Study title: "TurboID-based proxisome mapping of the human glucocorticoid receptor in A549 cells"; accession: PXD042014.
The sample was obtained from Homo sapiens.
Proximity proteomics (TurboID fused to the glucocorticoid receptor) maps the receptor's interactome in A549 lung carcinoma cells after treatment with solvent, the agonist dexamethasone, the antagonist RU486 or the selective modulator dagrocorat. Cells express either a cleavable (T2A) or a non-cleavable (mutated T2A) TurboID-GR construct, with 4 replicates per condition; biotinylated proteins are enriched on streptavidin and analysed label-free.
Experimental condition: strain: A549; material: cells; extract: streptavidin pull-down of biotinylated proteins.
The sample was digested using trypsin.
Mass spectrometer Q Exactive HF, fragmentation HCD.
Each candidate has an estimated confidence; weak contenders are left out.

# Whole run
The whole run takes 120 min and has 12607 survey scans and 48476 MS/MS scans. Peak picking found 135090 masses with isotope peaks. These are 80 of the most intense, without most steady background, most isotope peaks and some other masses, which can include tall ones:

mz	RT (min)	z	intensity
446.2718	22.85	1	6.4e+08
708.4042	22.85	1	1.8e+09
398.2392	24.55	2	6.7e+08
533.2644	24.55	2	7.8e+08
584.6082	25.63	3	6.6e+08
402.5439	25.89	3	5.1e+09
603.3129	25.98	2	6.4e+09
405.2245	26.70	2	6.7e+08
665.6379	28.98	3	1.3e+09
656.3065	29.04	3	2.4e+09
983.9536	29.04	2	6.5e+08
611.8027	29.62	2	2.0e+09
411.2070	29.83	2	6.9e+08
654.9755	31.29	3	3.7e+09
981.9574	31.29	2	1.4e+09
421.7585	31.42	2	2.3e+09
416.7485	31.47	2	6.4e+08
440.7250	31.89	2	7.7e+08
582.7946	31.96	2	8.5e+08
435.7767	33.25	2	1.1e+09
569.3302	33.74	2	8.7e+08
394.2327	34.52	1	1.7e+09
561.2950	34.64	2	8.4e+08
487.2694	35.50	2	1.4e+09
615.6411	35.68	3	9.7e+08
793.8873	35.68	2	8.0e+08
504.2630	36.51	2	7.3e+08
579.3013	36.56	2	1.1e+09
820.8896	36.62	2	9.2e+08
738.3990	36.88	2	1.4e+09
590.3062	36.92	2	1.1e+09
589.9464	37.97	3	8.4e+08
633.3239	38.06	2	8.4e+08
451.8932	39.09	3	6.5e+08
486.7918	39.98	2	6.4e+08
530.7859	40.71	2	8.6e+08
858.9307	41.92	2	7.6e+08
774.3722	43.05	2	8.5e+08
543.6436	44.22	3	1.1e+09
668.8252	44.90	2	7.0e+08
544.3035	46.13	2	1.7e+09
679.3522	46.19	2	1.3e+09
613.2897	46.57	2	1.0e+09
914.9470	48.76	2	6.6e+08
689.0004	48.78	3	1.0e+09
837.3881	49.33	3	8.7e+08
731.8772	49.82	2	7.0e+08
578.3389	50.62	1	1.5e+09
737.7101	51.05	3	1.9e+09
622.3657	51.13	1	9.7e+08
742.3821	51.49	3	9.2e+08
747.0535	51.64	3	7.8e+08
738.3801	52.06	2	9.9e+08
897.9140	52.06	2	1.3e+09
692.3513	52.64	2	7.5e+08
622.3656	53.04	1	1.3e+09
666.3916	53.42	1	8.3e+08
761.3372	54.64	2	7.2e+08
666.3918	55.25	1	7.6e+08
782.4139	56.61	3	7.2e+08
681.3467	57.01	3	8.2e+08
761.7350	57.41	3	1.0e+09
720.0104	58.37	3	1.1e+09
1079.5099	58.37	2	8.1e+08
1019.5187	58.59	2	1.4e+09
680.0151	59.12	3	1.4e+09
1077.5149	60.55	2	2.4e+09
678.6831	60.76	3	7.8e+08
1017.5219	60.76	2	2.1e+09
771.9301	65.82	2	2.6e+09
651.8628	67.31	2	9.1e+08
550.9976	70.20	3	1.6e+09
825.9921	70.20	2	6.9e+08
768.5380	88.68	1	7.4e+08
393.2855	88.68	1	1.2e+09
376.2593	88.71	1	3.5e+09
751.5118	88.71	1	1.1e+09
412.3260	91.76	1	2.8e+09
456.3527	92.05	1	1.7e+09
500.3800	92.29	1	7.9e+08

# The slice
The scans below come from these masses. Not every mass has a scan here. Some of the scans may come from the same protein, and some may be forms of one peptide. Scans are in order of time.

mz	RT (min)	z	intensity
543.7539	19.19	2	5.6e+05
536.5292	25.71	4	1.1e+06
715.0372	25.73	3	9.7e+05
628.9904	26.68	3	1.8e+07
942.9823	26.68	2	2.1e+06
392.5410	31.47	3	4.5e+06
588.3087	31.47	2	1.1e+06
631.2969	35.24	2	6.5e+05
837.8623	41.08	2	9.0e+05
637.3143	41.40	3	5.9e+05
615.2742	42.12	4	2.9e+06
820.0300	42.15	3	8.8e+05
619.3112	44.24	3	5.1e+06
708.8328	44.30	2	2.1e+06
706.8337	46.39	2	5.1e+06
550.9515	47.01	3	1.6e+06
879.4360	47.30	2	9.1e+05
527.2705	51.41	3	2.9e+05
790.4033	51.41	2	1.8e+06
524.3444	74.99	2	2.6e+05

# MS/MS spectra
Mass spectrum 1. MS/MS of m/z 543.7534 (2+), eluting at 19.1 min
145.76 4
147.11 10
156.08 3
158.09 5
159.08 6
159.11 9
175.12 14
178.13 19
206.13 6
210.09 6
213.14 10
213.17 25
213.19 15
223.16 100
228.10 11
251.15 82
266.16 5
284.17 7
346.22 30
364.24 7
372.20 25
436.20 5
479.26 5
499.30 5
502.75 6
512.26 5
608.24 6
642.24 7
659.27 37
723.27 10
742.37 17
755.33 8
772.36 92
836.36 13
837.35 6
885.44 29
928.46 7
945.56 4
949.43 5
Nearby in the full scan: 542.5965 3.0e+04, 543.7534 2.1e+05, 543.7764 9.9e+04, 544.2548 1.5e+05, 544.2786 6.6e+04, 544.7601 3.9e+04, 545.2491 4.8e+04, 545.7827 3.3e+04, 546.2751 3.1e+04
Identified fragments:
175.12 y1 +R
436.20 y3 +NM[Oxidation]
608.24 y5 +GD
723.27 y6 +N[Deamidated]
836.36 y7 +L
949.43 y8 +L
251.15 b2 +HL
364.24 b3 +L
479.26 b4 +N[Deamidated]
158.09 y1-NH3
372.20 y3-CH4SO
659.27 y6-CH4SO
772.36 y7-CH4SO
885.44 y8-CH4SO
346.22 b3-H2O
223.16 a2
Leading candidate: HLLN[Deamidated]GDNM[Oxidation]R
Estimated probability: 0.99

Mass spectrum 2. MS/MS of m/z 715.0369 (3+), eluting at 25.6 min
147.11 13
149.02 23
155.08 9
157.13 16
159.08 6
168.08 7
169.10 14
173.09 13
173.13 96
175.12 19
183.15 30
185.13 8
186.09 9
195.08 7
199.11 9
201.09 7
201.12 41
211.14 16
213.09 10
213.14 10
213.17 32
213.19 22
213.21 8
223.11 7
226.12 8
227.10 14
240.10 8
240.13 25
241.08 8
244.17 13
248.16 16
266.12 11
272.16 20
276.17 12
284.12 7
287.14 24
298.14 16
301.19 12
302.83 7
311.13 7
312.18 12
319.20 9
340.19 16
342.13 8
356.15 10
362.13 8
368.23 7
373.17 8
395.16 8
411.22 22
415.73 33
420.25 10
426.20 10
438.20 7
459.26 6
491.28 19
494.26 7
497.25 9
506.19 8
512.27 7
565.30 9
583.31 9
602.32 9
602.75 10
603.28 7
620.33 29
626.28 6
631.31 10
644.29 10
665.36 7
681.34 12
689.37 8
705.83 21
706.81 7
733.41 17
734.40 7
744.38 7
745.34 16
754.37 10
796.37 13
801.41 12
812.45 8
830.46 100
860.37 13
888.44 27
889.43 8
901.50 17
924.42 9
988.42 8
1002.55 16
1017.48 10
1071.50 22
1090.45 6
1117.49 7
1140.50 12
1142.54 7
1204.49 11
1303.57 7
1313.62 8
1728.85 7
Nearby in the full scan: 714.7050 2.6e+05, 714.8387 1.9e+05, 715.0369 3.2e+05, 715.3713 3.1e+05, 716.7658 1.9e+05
Identified fragments:
147.11 y1 +K
248.16 y2 +T
319.20 y3 +A
420.25 y4 +T
491.28 y5 +A
620.33 y6 +E
733.41 y7 +I
830.46 y8 +P
415.73 y8^2
901.50 y9 +A
1002.55 y10 +T
301.19 y3-H2O
602.32 y6-H2O
812.45 y8-H2O
240.13 b2-H2O
368.23 b3-H2O
665.36 b6-H2O
497.25 b9-H2O^2
298.14 int(PAE)
340.19 int(PIE)
373.17 int(EATA)
411.22 int(APIE)
426.20 int(PAEQ)
512.27 int(PIEAT)
583.31 int(PIEATA)
626.28 int(PAEQAE)
Leading candidate: EKKPAEQAEETAPIEATATK isolated at M+1
Estimated probability: 0.98

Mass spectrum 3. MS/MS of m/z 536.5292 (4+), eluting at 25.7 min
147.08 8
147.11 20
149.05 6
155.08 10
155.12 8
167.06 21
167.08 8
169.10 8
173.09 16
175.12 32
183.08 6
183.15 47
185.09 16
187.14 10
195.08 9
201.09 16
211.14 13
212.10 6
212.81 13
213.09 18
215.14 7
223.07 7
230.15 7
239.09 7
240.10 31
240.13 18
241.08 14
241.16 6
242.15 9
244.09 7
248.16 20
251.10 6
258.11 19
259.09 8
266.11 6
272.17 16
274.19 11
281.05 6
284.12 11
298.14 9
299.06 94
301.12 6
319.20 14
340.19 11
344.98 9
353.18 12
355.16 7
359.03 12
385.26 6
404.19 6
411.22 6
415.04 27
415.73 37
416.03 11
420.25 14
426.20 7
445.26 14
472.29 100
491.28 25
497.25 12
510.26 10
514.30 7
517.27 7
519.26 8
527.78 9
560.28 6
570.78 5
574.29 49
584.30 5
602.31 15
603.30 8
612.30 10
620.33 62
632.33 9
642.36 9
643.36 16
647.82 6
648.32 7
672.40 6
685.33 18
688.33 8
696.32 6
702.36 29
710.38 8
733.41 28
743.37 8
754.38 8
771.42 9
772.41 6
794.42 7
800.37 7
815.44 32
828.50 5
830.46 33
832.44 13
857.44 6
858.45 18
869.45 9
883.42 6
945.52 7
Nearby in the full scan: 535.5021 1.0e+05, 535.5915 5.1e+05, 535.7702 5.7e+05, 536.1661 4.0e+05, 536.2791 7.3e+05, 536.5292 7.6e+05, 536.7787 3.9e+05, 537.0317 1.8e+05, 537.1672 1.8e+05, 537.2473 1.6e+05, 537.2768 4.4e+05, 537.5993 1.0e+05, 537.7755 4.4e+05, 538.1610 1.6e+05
Identified fragments:
147.11 y1 +K
248.16 y2 +T
319.20 y3 +A
420.25 y4 +T
491.28 y5 +A
620.33 y6 +E
733.41 y7 +I
830.46 y8 +P
415.73 y8^2
242.15 b4^2
570.78 b10^2
632.33 b18^3
602.31 y6-H2O
603.30 y6-NH3
240.13 b2-H2O
497.25 b9-H2O^2
612.30 b11-H2O^2
647.82 b12-H2O^2
648.32 b12-NH3^2
230.15 a2
298.14 int(PAE)
340.19 int(PIE)
411.22 int(APIE)
426.20 int(PAEQ)
Leading candidate: EKKPAEQAEETAPIEATATK isolated at M+1
Estimated probability: 0.99

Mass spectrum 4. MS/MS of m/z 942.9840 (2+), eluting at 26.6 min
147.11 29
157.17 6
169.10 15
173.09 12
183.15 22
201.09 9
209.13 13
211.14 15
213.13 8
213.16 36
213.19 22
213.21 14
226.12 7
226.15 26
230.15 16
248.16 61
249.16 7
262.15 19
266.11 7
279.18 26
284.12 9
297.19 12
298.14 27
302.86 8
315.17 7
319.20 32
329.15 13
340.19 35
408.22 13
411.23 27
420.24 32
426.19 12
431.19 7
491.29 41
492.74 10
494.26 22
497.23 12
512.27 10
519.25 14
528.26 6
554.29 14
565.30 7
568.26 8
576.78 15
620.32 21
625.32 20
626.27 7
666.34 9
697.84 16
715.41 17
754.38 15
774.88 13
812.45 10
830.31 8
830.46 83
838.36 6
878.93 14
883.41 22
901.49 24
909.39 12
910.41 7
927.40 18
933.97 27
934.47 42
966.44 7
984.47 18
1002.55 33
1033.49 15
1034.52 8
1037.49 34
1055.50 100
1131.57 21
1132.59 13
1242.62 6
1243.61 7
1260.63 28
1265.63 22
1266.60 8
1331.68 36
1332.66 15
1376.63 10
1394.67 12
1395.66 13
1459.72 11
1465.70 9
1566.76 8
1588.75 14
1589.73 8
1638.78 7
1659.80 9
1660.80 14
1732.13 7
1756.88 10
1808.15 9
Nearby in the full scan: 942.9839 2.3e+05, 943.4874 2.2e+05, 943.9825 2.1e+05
Identified fragments:
147.11 y1 +K
248.16 y2 +T
319.20 y3 +A
420.24 y4 +T
491.29 y5 +A
620.32 y6 +E
830.46 y8 +PI
901.49 y9 +A
1002.55 y10 +T
1131.57 y11 +E
1260.63 y12 +E
1331.68 y13 +A
666.34 y13^2
1459.72 y14 +Q
1588.75 y15 +E
1659.80 y16 +A
1756.88 y17 +P
878.93 y17^2
226.15 b2 +KP
297.19 b3 +A
554.29 b5 +EQ
625.32 b6 +A
754.38 b7 +E
883.41 b8 +E
984.47 b9 +T
492.74 b9^2
1055.50 b10 +A
528.26 b10^2
576.78 b11^2 +P
1265.63 b12 +I
1394.67 b13 +E
697.84 b13^2
1465.70 b14 +A
1566.76 b15 +T
230.15 y2-H2O
715.41 y7-H2O
812.45 y8-H2O
1242.62 y12-H2O
1243.61 y12-NH3
209.13 b2-NH3
279.18 b3-H2O
408.22 b4-H2O
966.44 b9-H2O
1037.49 b10-H2O
519.25 b10-H2O^2
568.26 b11-NH3^2
774.88 b15-H2O^2
933.97 parent-H2O^2
934.47 parent-NH3^2
169.10 int(PA)
173.09 int(TA)
183.15 int(PI-CO)
201.09 int(AE)
211.14 int(PI)
298.14 int(PAE)
329.15 int(AEQ)
340.19 int(PIE)
411.23 int(APIE)
497.23 int(PAEQA)
512.27 int(PIEAT)
1395.66 b13 M+1
1660.80 y16 M+1
Leading candidate: KPAEQAEETAPIEATATK
Estimated probability: 0.99

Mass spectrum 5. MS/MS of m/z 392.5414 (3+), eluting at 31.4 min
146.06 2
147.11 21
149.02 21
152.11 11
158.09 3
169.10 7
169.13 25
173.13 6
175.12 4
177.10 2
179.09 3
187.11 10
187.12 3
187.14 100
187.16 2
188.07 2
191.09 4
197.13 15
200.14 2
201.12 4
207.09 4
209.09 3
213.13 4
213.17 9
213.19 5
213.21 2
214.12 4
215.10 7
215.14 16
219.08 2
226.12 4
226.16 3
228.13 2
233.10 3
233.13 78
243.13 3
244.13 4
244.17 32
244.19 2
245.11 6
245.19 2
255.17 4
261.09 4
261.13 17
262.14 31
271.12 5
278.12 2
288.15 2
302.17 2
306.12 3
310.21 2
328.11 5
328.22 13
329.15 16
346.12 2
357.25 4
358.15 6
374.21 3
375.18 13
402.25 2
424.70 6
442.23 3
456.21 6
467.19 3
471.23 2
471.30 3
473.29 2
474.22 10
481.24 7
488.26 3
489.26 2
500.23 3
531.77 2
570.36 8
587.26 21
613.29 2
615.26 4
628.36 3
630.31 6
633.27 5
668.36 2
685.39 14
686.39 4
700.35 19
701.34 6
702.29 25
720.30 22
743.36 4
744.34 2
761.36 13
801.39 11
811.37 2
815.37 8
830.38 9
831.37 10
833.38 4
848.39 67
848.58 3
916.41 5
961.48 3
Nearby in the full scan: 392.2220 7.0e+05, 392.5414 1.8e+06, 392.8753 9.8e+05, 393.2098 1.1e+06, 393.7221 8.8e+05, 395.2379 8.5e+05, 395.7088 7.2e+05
Identified fragments:
147.11 y1 +K
262.14 y2 +D
474.22 y4 +PD
761.36 y6 +MR
848.39 y7 +S
424.70 y7^2
961.48 y8 +L
481.24 y8^2
531.77 y9^2 +T
215.14 b2 +LT
328.22 b3 +L
244.13 y2-H2O
245.11 y2-NH3
456.21 y4-H2O
613.29 y5-NH3
743.36 y6-H2O
744.34 y6-NH3
830.38 y7-H2O
831.37 y7-NH3
197.13 b2-H2O
310.21 b3-H2O
187.14 a2
302.17 int(TLS)
328.11 int(PDD)
375.18 int(SMR)
488.26 int(LSMR)
500.23 int(MRPD)
Leading candidate: LTLSMRPDDK
Estimated probability: 0.99

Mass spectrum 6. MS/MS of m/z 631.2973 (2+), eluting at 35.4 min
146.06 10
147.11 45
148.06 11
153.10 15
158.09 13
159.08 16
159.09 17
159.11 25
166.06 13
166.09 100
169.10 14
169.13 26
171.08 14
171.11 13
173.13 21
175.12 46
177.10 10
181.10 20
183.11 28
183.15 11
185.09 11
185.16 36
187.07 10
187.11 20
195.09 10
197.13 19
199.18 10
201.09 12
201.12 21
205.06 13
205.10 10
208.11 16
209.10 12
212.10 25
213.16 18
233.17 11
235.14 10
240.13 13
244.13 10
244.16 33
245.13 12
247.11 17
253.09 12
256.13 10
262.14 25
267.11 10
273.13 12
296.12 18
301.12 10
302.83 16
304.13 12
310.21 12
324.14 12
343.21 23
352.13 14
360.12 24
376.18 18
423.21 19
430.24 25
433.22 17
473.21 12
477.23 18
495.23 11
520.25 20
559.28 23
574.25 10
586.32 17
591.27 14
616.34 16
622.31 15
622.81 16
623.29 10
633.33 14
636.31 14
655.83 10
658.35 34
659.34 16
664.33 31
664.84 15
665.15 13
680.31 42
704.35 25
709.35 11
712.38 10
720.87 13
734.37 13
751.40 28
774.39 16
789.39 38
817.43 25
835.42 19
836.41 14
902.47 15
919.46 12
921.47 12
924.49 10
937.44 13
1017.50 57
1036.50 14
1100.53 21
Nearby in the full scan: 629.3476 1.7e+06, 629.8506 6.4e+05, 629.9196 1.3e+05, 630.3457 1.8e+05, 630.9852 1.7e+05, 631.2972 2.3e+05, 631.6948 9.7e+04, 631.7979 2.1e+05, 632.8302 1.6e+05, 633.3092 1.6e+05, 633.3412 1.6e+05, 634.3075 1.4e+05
Identified fragments:
175.12 y1 +R
430.24 y4 +ASP
559.28 y5 +E
658.35 y6 +V
789.39 y7 +M
902.47 y8 +L
1017.50 y9 +D
360.12 b3 +PM[Oxidation]D
473.21 b4 +L
158.09 y1-NH3
1100.53 y10-CH4SO
181.10 b2-CH4SO
296.12 b3-CH4SO
Leading candidate: PM[Oxidation]DLMVEASPR
Estimated probability: 0.98

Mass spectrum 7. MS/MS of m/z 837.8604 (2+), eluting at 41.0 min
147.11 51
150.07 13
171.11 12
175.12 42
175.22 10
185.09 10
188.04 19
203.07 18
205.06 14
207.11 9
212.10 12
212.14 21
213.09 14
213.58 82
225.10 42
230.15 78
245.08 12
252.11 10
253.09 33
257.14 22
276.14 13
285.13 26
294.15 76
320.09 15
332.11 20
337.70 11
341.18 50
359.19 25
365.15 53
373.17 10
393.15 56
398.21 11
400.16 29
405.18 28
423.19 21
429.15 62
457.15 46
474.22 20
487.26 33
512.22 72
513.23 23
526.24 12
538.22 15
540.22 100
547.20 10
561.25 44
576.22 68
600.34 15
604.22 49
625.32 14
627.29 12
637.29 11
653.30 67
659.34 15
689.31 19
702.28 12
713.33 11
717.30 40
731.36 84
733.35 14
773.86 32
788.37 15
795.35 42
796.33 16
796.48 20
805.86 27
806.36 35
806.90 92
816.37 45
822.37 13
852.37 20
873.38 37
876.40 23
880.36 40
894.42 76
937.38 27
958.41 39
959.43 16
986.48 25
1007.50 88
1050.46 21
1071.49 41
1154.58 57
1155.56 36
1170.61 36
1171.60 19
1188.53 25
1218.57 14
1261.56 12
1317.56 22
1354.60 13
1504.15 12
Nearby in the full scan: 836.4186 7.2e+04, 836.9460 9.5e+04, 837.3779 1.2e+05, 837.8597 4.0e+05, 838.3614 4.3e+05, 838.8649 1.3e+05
Identified fragments:
147.11 y1 +K
294.15 y2 +M[Oxidation]
423.19 y3 +E
538.22 y4 +D
795.35 y7 +GLS
958.41 y8 +Y
1071.49 y9 +L
1218.57 y10 +F
205.06 b2 +GM[Oxidation]
320.09 b3 +D
457.15 b4 +H
604.22 b5 +F
717.30 b6 +L
880.36 b7 +Y
937.38 b8 +G
1050.46 b9 +L
230.15 y2-CH4SO
276.14 y2-H2O
359.19 y3-CH4SO
405.18 y3-H2O
474.22 y4-CH4SO
561.25 y5-CH4SO
894.42 y8-CH4SO
1007.50 y9-CH4SO
393.15 b4-CH4SO
540.22 b5-CH4SO
653.30 b6-CH4SO
873.38 b8-CH4SO
1188.53 b11-CH4SO
429.15 a4
576.22 a5
689.31 a6
852.37 a7
805.86 parent-CH4SO^2
332.11 int(SDE)
373.17 int(GLSD)
400.16 int(DHF)
547.20 int(M[Oxidation]DHF)
806.36 parent-CH4SO^2 M+1
Leading candidate: GM[Oxidation]DHFLYGLSDEM[Oxidation]K
Estimated probability: 0.99

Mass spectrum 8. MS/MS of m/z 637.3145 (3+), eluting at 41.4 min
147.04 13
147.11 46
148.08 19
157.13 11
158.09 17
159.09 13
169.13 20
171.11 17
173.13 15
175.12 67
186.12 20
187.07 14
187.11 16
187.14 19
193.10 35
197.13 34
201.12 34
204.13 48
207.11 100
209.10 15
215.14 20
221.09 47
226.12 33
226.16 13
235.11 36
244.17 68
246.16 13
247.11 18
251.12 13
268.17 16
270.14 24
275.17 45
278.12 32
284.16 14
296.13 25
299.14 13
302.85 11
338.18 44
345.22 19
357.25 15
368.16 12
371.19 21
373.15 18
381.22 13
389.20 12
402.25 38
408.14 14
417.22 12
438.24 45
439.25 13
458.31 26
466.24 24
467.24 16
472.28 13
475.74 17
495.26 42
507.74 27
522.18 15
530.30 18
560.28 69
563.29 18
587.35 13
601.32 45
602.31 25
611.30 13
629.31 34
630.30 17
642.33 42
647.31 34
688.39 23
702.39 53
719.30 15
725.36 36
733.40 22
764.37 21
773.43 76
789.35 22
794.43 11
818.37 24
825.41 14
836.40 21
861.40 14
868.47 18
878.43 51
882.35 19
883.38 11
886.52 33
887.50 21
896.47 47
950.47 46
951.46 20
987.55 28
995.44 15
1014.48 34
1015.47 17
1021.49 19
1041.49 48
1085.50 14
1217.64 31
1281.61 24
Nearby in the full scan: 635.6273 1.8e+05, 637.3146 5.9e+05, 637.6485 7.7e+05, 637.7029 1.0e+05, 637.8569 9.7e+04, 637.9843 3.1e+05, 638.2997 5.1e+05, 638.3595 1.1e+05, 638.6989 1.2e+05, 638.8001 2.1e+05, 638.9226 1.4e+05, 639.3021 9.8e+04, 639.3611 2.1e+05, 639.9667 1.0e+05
Identified fragments:
147.11 y1 +K
204.13 y2 +G
275.17 y3 +A
438.24 y4 +Y
495.26 y5 +G
642.33 y6 +F
789.35 y7 +M[Oxidation]
1014.48 y9 +PQ
507.74 y9^2
1085.50 y10 +A
1281.61 y12 +PV
221.09 b2 +YG
629.31 b6
825.41 b8 +PV
896.47 b9 +A
818.37 b15^2
186.12 y2-H2O
187.11 y2-NH3
725.36 y7-CH4SO
950.47 y9-CH4SO
475.74 y9-CH4SO^2
1217.64 y12-CH4SO
611.30 b6-H2O
193.10 a2
868.47 a9
268.17 int(PVA)
296.13 int(SAH)
368.16 int(FGY)
373.15 int(PQM[Oxidation])
Leading candidate: YGLSAHPVAPQM[Oxidation]FGYAGK
Estimated probability: 0.99

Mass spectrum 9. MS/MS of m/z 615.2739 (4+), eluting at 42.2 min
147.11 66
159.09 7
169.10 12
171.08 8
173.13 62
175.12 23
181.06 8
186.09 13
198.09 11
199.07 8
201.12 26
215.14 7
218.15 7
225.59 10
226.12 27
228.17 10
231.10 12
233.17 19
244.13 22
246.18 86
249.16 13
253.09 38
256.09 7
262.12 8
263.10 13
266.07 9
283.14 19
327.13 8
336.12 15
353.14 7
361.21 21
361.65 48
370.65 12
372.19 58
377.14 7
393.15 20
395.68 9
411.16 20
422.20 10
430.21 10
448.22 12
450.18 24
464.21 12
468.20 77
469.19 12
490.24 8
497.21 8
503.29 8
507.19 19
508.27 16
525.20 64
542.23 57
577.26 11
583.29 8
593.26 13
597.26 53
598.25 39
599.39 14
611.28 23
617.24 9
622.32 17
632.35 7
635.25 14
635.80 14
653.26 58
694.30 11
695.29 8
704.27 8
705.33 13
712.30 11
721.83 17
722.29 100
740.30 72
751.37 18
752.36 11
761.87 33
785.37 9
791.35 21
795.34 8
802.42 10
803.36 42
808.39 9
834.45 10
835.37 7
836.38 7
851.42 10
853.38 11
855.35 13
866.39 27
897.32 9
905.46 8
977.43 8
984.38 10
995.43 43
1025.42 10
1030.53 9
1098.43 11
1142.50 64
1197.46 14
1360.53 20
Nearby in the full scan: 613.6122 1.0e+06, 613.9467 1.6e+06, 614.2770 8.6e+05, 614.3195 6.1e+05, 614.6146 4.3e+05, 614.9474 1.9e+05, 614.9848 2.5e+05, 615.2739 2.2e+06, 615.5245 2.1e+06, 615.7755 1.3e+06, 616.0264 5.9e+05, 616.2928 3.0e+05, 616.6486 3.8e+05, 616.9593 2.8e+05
Identified fragments:
147.11 y1 +K
246.18 y2 +V
361.21 y3 +D
508.27 y4 +F
622.32 y5 +N
751.37 y6 +E
866.39 y7 +D
995.43 y8 +E
1142.50 y9 +F
635.80 y10^2 +K
721.83 y12^2 +GD
803.36 y13^2 +Y
253.09 b2 +HD
411.16 b4 +GT
525.20 b6 +GG
263.10 b6^2
653.26 b7 +Q
327.13 b7^2
740.30 b8 +S
370.65 b8^2
853.38 b9 +I
228.17 y2-H2O
977.43 y8-H2O
393.15 b4-H2O
225.59 b5-H2O^2
507.19 b6-H2O
635.25 b7-H2O
722.29 b8-H2O
361.65 b8-H2O^2
835.37 b9-H2O
497.21 a6
712.30 a8
173.13 int(SI-CO)
186.09 int(GQ)
201.12 int(SI)
244.13 int(DK)
262.12 int(NF)
336.12 int(YGD)
377.14 int(NFD)
448.22 int(GDKF)
464.21 int(YGDK)
Leading candidate: HDGTGGQSIYGDKFEDENFDVK
Estimated probability: 0.99

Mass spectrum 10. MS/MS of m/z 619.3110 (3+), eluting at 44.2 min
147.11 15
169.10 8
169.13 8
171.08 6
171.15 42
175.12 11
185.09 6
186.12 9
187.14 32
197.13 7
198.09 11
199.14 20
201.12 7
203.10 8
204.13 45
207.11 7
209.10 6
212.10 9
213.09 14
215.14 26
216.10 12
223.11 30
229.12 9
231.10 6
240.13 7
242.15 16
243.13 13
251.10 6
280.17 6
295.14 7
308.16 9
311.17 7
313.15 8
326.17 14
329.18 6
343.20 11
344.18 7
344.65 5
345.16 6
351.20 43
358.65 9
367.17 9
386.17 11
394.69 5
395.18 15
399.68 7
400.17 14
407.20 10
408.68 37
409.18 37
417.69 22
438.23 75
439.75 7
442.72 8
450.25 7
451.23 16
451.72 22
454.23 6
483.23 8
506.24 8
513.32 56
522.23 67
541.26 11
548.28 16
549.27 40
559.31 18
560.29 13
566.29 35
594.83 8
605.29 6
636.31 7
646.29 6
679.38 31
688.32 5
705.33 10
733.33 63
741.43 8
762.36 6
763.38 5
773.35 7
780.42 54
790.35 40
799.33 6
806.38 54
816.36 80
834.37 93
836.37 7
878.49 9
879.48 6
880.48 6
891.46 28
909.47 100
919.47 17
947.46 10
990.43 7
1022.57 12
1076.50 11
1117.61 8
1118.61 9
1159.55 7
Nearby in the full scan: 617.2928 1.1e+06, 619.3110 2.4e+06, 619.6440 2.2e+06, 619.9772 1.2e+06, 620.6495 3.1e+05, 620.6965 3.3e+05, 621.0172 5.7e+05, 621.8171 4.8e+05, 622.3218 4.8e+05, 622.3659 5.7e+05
Identified fragments:
147.11 y1 +K
204.13 y2 +G
351.20 y3 +F
438.23 y4 +S
566.29 y5 +Q
679.38 y6 +L
780.42 y7 +T
909.47 y8 +E
251.10 b2 +SY
407.20 b3 +R
522.23 b4 +D
733.33 b6 +PN
367.17 b6^2
834.37 b7 +T
417.69 b7^2
947.46 b8 +I
1076.50 b9 +E
186.12 y2-H2O
548.28 y5-H2O
549.27 y5-NH3
891.46 y8-H2O
358.65 b6-NH3^2
816.36 b7-H2O
408.68 b7-H2O^2
409.18 b7-NH3^2
223.11 a2
705.33 a6
806.38 a7
919.47 a8
185.09 int(DP-CO)
187.14 int(TI-CO)
197.13 int(TI-H2O)
198.09 int(NT-H2O)
203.10 int(ET-CO)
212.10 int(PN)
213.09 int(DP)
215.14 int(TI)
216.10 int(NT)
231.10 int(ET)
242.15 int(LQ)
243.13 int(IE)
295.14 int(PNT-H2O)
311.17 int(NTI-H2O)
313.15 int(PNT)
326.17 int(TIE-H2O)
329.18 int(NTI)
343.20 int(TLQ)
344.18 int(TIE)
483.23 int(RDPN)
Leading candidate: SYRDPNTIETLQSFGK
Estimated probability: 0.99

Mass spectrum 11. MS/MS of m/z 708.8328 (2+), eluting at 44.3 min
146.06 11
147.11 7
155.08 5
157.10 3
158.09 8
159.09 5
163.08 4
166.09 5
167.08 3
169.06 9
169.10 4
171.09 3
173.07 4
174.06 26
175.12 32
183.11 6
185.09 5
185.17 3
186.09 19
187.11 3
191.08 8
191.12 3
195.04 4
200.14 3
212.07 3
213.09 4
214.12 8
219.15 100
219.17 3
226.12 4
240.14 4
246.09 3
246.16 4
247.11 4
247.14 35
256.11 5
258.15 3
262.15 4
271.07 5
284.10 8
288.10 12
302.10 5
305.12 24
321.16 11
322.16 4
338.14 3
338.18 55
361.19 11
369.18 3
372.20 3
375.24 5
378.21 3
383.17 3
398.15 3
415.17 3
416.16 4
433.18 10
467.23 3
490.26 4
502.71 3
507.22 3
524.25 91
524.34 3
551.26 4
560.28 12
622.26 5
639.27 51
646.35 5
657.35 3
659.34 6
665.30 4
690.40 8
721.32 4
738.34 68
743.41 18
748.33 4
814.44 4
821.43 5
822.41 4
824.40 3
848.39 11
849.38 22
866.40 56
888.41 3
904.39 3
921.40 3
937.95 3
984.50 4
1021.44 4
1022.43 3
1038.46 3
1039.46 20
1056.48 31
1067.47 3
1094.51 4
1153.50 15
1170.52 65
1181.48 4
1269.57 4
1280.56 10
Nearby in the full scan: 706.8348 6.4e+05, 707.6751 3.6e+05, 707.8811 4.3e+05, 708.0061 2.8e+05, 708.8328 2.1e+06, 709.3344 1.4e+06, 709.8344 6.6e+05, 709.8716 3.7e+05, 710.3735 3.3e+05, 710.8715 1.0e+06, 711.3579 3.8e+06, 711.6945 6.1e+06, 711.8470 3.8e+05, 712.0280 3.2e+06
Identified fragments:
175.12 y1 +R
338.18 y2 +Y
467.23 y3 +E
524.25 y4 +G
639.27 y5 +D
738.34 y6 +V
866.40 y7 +Q
1056.48 y8 +W[Trp->Kynurenin]
1170.52 y9 +N
247.14 b2 +FV
361.19 b3 +N
551.26 b4 +W[Trp->Kynurenin]
158.09 y1-NH3
321.16 y2-NH3
507.22 y4-NH3
721.32 y6-NH3
848.39 y7-H2O
849.38 y7-NH3
1038.46 y8-H2O
1039.46 y8-NH3
1153.50 y9-NH3
219.15 a2
214.12 int(VN)
305.12 int(NW[Trp->Kynurenin])
433.18 int(NW[Trp->Kynurenin]Q)
159.09 imm W
Leading candidate: FVNW[Trp->Kynurenin]QVDGEYR
Estimated probability: 0.90

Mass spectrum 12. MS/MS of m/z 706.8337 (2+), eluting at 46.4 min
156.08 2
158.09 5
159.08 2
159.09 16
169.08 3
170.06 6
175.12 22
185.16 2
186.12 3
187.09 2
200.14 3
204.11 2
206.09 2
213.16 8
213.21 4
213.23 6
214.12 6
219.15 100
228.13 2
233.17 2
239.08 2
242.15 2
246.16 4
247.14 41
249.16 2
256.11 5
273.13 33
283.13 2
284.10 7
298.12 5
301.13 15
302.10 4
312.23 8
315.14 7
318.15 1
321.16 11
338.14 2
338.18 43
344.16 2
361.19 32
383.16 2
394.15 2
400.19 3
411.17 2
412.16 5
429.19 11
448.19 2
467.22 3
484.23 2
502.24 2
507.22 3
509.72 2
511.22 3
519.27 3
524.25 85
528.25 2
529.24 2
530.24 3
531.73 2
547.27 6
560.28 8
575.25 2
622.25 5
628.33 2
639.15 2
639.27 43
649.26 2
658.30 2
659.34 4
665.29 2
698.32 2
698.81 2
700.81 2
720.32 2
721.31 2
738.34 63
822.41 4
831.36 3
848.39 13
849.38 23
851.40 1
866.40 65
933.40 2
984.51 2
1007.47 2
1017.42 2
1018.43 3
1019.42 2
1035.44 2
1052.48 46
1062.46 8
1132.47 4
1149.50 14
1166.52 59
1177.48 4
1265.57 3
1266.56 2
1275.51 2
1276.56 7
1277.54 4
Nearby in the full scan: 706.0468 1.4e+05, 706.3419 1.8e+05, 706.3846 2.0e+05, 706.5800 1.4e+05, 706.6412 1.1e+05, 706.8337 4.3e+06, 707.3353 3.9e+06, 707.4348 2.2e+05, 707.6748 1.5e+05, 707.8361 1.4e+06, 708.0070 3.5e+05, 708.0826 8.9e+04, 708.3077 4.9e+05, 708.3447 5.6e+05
Against scan 11, this peptide measures about 4.00 Da lighter. The peaks in common include scan 11's b3, y1, y2, y3, y4, y5, y6 and y7. Moved by the same mass: that scan's b4 to 547.27, y8 to 1052.48, y9 to 1166.52.
Identified fragments:
175.12 y1 +R
338.18 y2 +Y
467.22 y3 +E
524.25 y4 +G
639.27 y5 +D
738.34 y6 +V
866.40 y7 +Q
1052.48 y8 +W
1166.52 y9 +N
247.14 b2 +FV
361.19 b3 +N
547.27 b4 +W
158.09 y1-NH3
321.16 y2-NH3
507.22 y4-NH3
622.25 y5-NH3
721.31 y6-NH3
848.39 y7-H2O
849.38 y7-NH3
1149.50 y9-NH3
575.25 y9-NH3^2
344.16 b3-NH3
530.24 b4-NH3
658.30 b5-NH3
219.15 a2
519.27 a4
698.32 parent-NH3^2
186.12 int(VN-CO)
200.14 int(QV-CO)
214.12 int(VN)
228.13 int(QV)
273.13 int(NW-CO)
301.13 int(NW)
302.10 int(DGE)
315.14 int(WQ)
429.19 int(NWQ)
528.25 int(VNWQ)
529.24 int(WQVD)
159.09 imm W
Leading candidate: FVNWQVDGEYR
Estimated probability: 0.99

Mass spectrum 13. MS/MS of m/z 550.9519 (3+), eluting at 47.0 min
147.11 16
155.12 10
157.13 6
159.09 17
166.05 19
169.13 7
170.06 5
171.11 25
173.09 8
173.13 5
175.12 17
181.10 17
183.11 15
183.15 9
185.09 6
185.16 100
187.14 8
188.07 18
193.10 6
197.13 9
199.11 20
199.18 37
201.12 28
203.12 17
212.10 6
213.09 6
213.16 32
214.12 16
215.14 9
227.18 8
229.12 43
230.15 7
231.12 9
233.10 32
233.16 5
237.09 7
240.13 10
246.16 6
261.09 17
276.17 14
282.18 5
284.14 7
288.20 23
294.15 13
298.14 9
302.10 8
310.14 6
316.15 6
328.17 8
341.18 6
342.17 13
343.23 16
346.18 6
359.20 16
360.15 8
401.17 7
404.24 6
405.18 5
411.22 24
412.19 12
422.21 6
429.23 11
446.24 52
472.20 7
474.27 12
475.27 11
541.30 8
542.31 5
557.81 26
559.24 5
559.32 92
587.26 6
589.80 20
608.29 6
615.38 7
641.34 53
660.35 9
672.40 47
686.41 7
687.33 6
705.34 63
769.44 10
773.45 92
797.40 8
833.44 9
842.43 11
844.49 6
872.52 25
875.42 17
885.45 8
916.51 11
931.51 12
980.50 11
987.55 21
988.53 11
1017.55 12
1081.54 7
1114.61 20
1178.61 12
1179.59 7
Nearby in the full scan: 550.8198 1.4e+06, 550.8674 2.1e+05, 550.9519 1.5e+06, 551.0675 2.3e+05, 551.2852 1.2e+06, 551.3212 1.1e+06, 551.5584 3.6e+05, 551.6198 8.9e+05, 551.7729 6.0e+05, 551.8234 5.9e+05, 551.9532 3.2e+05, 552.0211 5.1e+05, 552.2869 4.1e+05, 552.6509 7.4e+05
Identified fragments:
147.11 y1 +K
294.15 y2 +M[Oxidation]
422.21 y3 +Q
608.29 y4 +W
705.34 y5 +P
833.44 y6 +K
980.50 y7 +F
1081.54 y8 +T
1178.61 y9 +P
589.80 y9^2
213.16 b2 +LV
230.15 y2-CH4SO
405.18 y3-NH3
641.34 y5-CH4SO
916.51 y7-CH4SO
1017.55 y8-CH4SO
1114.61 y9-CH4SO
557.81 y9-CH4SO^2
185.16 a2
159.09 imm W
Leading candidate: LVMEPTFKPWQM[Oxidation]K
Estimated probability: 0.99

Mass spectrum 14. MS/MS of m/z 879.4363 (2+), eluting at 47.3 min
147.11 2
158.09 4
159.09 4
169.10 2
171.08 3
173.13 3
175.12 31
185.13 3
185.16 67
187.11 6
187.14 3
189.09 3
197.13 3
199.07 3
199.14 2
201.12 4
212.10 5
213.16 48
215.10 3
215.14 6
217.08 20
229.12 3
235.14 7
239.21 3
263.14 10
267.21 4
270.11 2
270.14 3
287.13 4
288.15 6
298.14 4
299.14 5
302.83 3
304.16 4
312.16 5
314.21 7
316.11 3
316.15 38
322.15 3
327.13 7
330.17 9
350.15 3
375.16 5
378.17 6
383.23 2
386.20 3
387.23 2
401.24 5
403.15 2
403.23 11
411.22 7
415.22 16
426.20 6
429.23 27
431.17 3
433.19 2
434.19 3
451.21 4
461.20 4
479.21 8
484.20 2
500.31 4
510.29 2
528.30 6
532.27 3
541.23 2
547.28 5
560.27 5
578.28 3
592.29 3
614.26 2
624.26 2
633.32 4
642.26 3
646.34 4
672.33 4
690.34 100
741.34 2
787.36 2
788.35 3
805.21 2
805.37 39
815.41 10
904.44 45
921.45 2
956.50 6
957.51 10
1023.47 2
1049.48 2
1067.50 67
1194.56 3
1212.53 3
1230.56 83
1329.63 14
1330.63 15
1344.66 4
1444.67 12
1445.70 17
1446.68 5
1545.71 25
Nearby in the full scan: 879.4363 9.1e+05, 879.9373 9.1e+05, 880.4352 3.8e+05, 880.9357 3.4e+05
Identified fragments:
175.12 y1 +R
304.16 y2 +E
403.23 y3 +V
532.27 y4 +E
633.32 y5 +T
690.34 y6 +G
805.37 y7 +D
904.44 y8 +V
1067.50 y9 +Y
1230.56 y10 +Y
1329.63 y11 +V
1545.71 y13 +TD
213.16 b2 +VI
314.21 b3 +T
429.23 b4 +D
528.30 b5 +V
158.09 y1-NH3
287.13 y2-NH3
386.20 y3-NH3
672.33 y6-H2O
787.36 y7-H2O
788.35 y7-NH3
1049.48 y9-H2O
411.22 b4-H2O
510.29 b5-H2O
185.16 a2
500.31 a5
187.11 int(DV-CO)
187.14 int(IT-CO)
189.09 int(TD-CO)
197.13 int(IT-H2O)
199.07 int(TD-H2O)
201.12 int(EV-CO)
215.10 int(DV)
215.14 int(IT)
217.08 int(TD)
229.12 int(EV)
235.14 int(VY-CO)
263.14 int(VY)
298.14 int(TDV-H2O)
299.14 int(YY-CO)
312.16 int(ITD-H2O)
316.15 int(TDV)
327.13 int(YY)
330.17 int(ITD)
378.17 int(DVY)
403.15 int(DGTE)
426.20 int(VYY)
479.21 int(TDVY)
541.23 int(DVYY)
1330.63 y11 M+1
Leading candidate: VITDVYYVDGTEVER
Estimated probability: 0.99

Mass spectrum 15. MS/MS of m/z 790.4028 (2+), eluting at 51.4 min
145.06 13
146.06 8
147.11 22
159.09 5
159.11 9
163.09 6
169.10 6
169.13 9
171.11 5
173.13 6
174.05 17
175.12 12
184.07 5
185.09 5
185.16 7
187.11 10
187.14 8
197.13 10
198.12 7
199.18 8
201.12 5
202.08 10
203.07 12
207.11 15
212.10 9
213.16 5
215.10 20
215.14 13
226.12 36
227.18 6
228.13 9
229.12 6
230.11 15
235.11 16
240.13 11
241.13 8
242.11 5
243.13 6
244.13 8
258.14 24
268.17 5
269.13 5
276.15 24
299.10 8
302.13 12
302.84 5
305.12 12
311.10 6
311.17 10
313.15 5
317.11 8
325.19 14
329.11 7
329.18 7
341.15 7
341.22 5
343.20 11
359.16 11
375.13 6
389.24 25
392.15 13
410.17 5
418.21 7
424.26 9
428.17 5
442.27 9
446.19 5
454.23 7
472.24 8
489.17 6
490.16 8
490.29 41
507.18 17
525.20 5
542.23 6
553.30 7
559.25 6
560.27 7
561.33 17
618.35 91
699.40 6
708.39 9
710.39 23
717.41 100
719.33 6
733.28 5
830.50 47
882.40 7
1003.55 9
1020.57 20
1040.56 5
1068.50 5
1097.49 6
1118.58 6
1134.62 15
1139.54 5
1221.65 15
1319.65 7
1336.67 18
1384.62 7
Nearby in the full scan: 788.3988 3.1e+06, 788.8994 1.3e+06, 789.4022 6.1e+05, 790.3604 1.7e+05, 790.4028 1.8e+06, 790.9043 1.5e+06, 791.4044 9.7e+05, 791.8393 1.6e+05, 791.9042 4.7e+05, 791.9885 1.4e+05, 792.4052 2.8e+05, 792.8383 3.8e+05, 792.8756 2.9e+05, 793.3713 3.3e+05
Identified fragments:
147.11 y1 +K
276.15 y2 +E
389.24 y3 +L
490.29 y4 +T
561.33 y5 +A
618.35 y6 +G
717.41 y7 +V
830.50 y8 +I
1020.57 y9 +W[Trp->Kynurenin]
1134.62 y10 +N
1221.65 y11 +S
1336.67 y12 +D
145.06 b2 +GS
244.13 b3 +V
359.16 b4 +D
446.19 b5 +S
258.14 y2-H2O
699.40 y7-H2O
1003.55 y9-NH3
1319.65 y12-NH3
226.12 b3-H2O
341.15 b4-H2O
428.17 b5-H2O
542.23 b6-H2O
733.28 b7-NH3
159.11 int(SV-CO)
169.10 int(SV-H2O)
184.07 int(SN-H2O)
185.16 int(IV-CO)
187.11 int(SV)
187.14 int(TL-CO)
197.13 int(TL-H2O)
202.08 int(SN)
203.07 int(DS)
212.10 int(GAT-H2O)
213.16 int(IV)
215.10 int(VD)
215.14 int(TL)
228.13 int(VGA)
230.11 int(GAT)
243.13 int(LE)
299.10 int(DSN-H2O)
302.13 int(SVD)
305.12 int(NW[Trp->Kynurenin])
317.11 int(DSN)
329.18 int(VGAT)
341.22 int(IVGA)
343.20 int(GATL)
392.15 int(SNW[Trp->Kynurenin])
507.18 int(DSNW[Trp->Kynurenin])
159.09 imm W
Leading candidate: GSVDSNW[Trp->Kynurenin]IVGATLEK
Estimated probability: 0.90

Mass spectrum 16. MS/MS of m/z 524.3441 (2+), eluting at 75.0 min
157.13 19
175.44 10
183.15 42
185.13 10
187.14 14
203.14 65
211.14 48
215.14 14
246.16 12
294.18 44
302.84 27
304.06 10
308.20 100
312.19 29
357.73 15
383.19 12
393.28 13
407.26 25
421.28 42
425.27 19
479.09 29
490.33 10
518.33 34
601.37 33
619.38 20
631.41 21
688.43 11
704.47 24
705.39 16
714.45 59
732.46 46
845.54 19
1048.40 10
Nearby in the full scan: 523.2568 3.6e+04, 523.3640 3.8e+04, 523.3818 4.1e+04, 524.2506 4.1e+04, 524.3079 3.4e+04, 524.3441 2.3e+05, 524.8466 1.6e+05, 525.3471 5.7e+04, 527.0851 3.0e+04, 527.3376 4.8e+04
Identified fragments:
203.14 y2 +AL
211.14 b2 +LP
308.20 b3 +P
421.28 b4 +L
518.33 b5 +P
631.41 b6 +L
732.46 b7 +T
845.54 b8 +L
185.13 y2-H2O
714.45 b7-H2O
183.15 a2
393.28 a4
704.47 a7
187.14 int(LT-CO)
215.14 int(LT)
294.18 int(PLT-H2O)
312.19 int(PLT)
425.27 int(LPLT)
619.38 int(PPLPLT)
Leading candidate: LPPLPLTLAL
Estimated probability: 0.99

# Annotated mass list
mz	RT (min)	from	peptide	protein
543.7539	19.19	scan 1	HLLN[Deamidated]GDNM[Oxidation]R	PITRM1
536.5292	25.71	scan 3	EKKPAEQAEETAPIEATATK isolated at M+1	CHCHD4
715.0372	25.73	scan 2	EKKPAEQAEETAPIEATATK isolated at M+1	CHCHD4
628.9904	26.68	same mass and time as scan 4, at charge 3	KPAEQAEETAPIEATATK	CHCHD4
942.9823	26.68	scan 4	KPAEQAEETAPIEATATK	CHCHD4
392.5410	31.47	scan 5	LTLSMRPDDK	PITRM1
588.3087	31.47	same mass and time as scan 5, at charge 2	LTLSMRPDDK	PITRM1
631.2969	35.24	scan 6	PM[Oxidation]DLMVEASPR	PPP2R2A (or a close relative)
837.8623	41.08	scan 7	GM[Oxidation]DHFLYGLSDEM[Oxidation]K	PITRM1
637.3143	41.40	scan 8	YGLSAHPVAPQM[Oxidation]FGYAGK	SCP2
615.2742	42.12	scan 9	HDGTGGQSIYGDKFEDENFDVK	RANBP2
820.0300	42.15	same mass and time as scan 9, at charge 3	HDGTGGQSIYGDKFEDENFDVK	RANBP2
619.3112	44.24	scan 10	SYRDPNTIETLQSFGK	PITRM1
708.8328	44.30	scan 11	FVNW[Trp->Kynurenin]QVDGEYR	TOMM40
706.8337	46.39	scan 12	FVNWQVDGEYR	TOMM40
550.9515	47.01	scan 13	LVMEPTFKPWQM[Oxidation]K	PITRM1
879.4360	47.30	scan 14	VITDVYYVDGTEVER	TP53BP1
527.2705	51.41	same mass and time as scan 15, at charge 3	GSVDSNW[Trp->Kynurenin]IVGATLEK	TOMM40
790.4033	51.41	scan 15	GSVDSNW[Trp->Kynurenin]IVGATLEK	TOMM40
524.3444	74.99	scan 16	LPPLPLTLAL	TOMM40

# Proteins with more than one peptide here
- Scans 1, 5, 7, 10 and 13: 5 peptides of Presequence protease, mitochondrial (PITRM1, Q5JRX3). These scans cover residues 500-509, 771-779, 842-854, 922-937 and 973-986 of its 1037 residues.
- Scans 2, 3 and 4: 2 peptides of Mitochondrial intermembrane space import and assembly protein 40 (CHCHD4, Q8N4Q1). These scans cover residues 117-136 of its 142 residues.
- Scans 11, 12, 15 and 16: 3 peptides of Mitochondrial import receptor subunit TOM40 homolog (TOMM40, O96008). These scans cover residues 185-195, 316-330 and 332-341 of its 361 residues.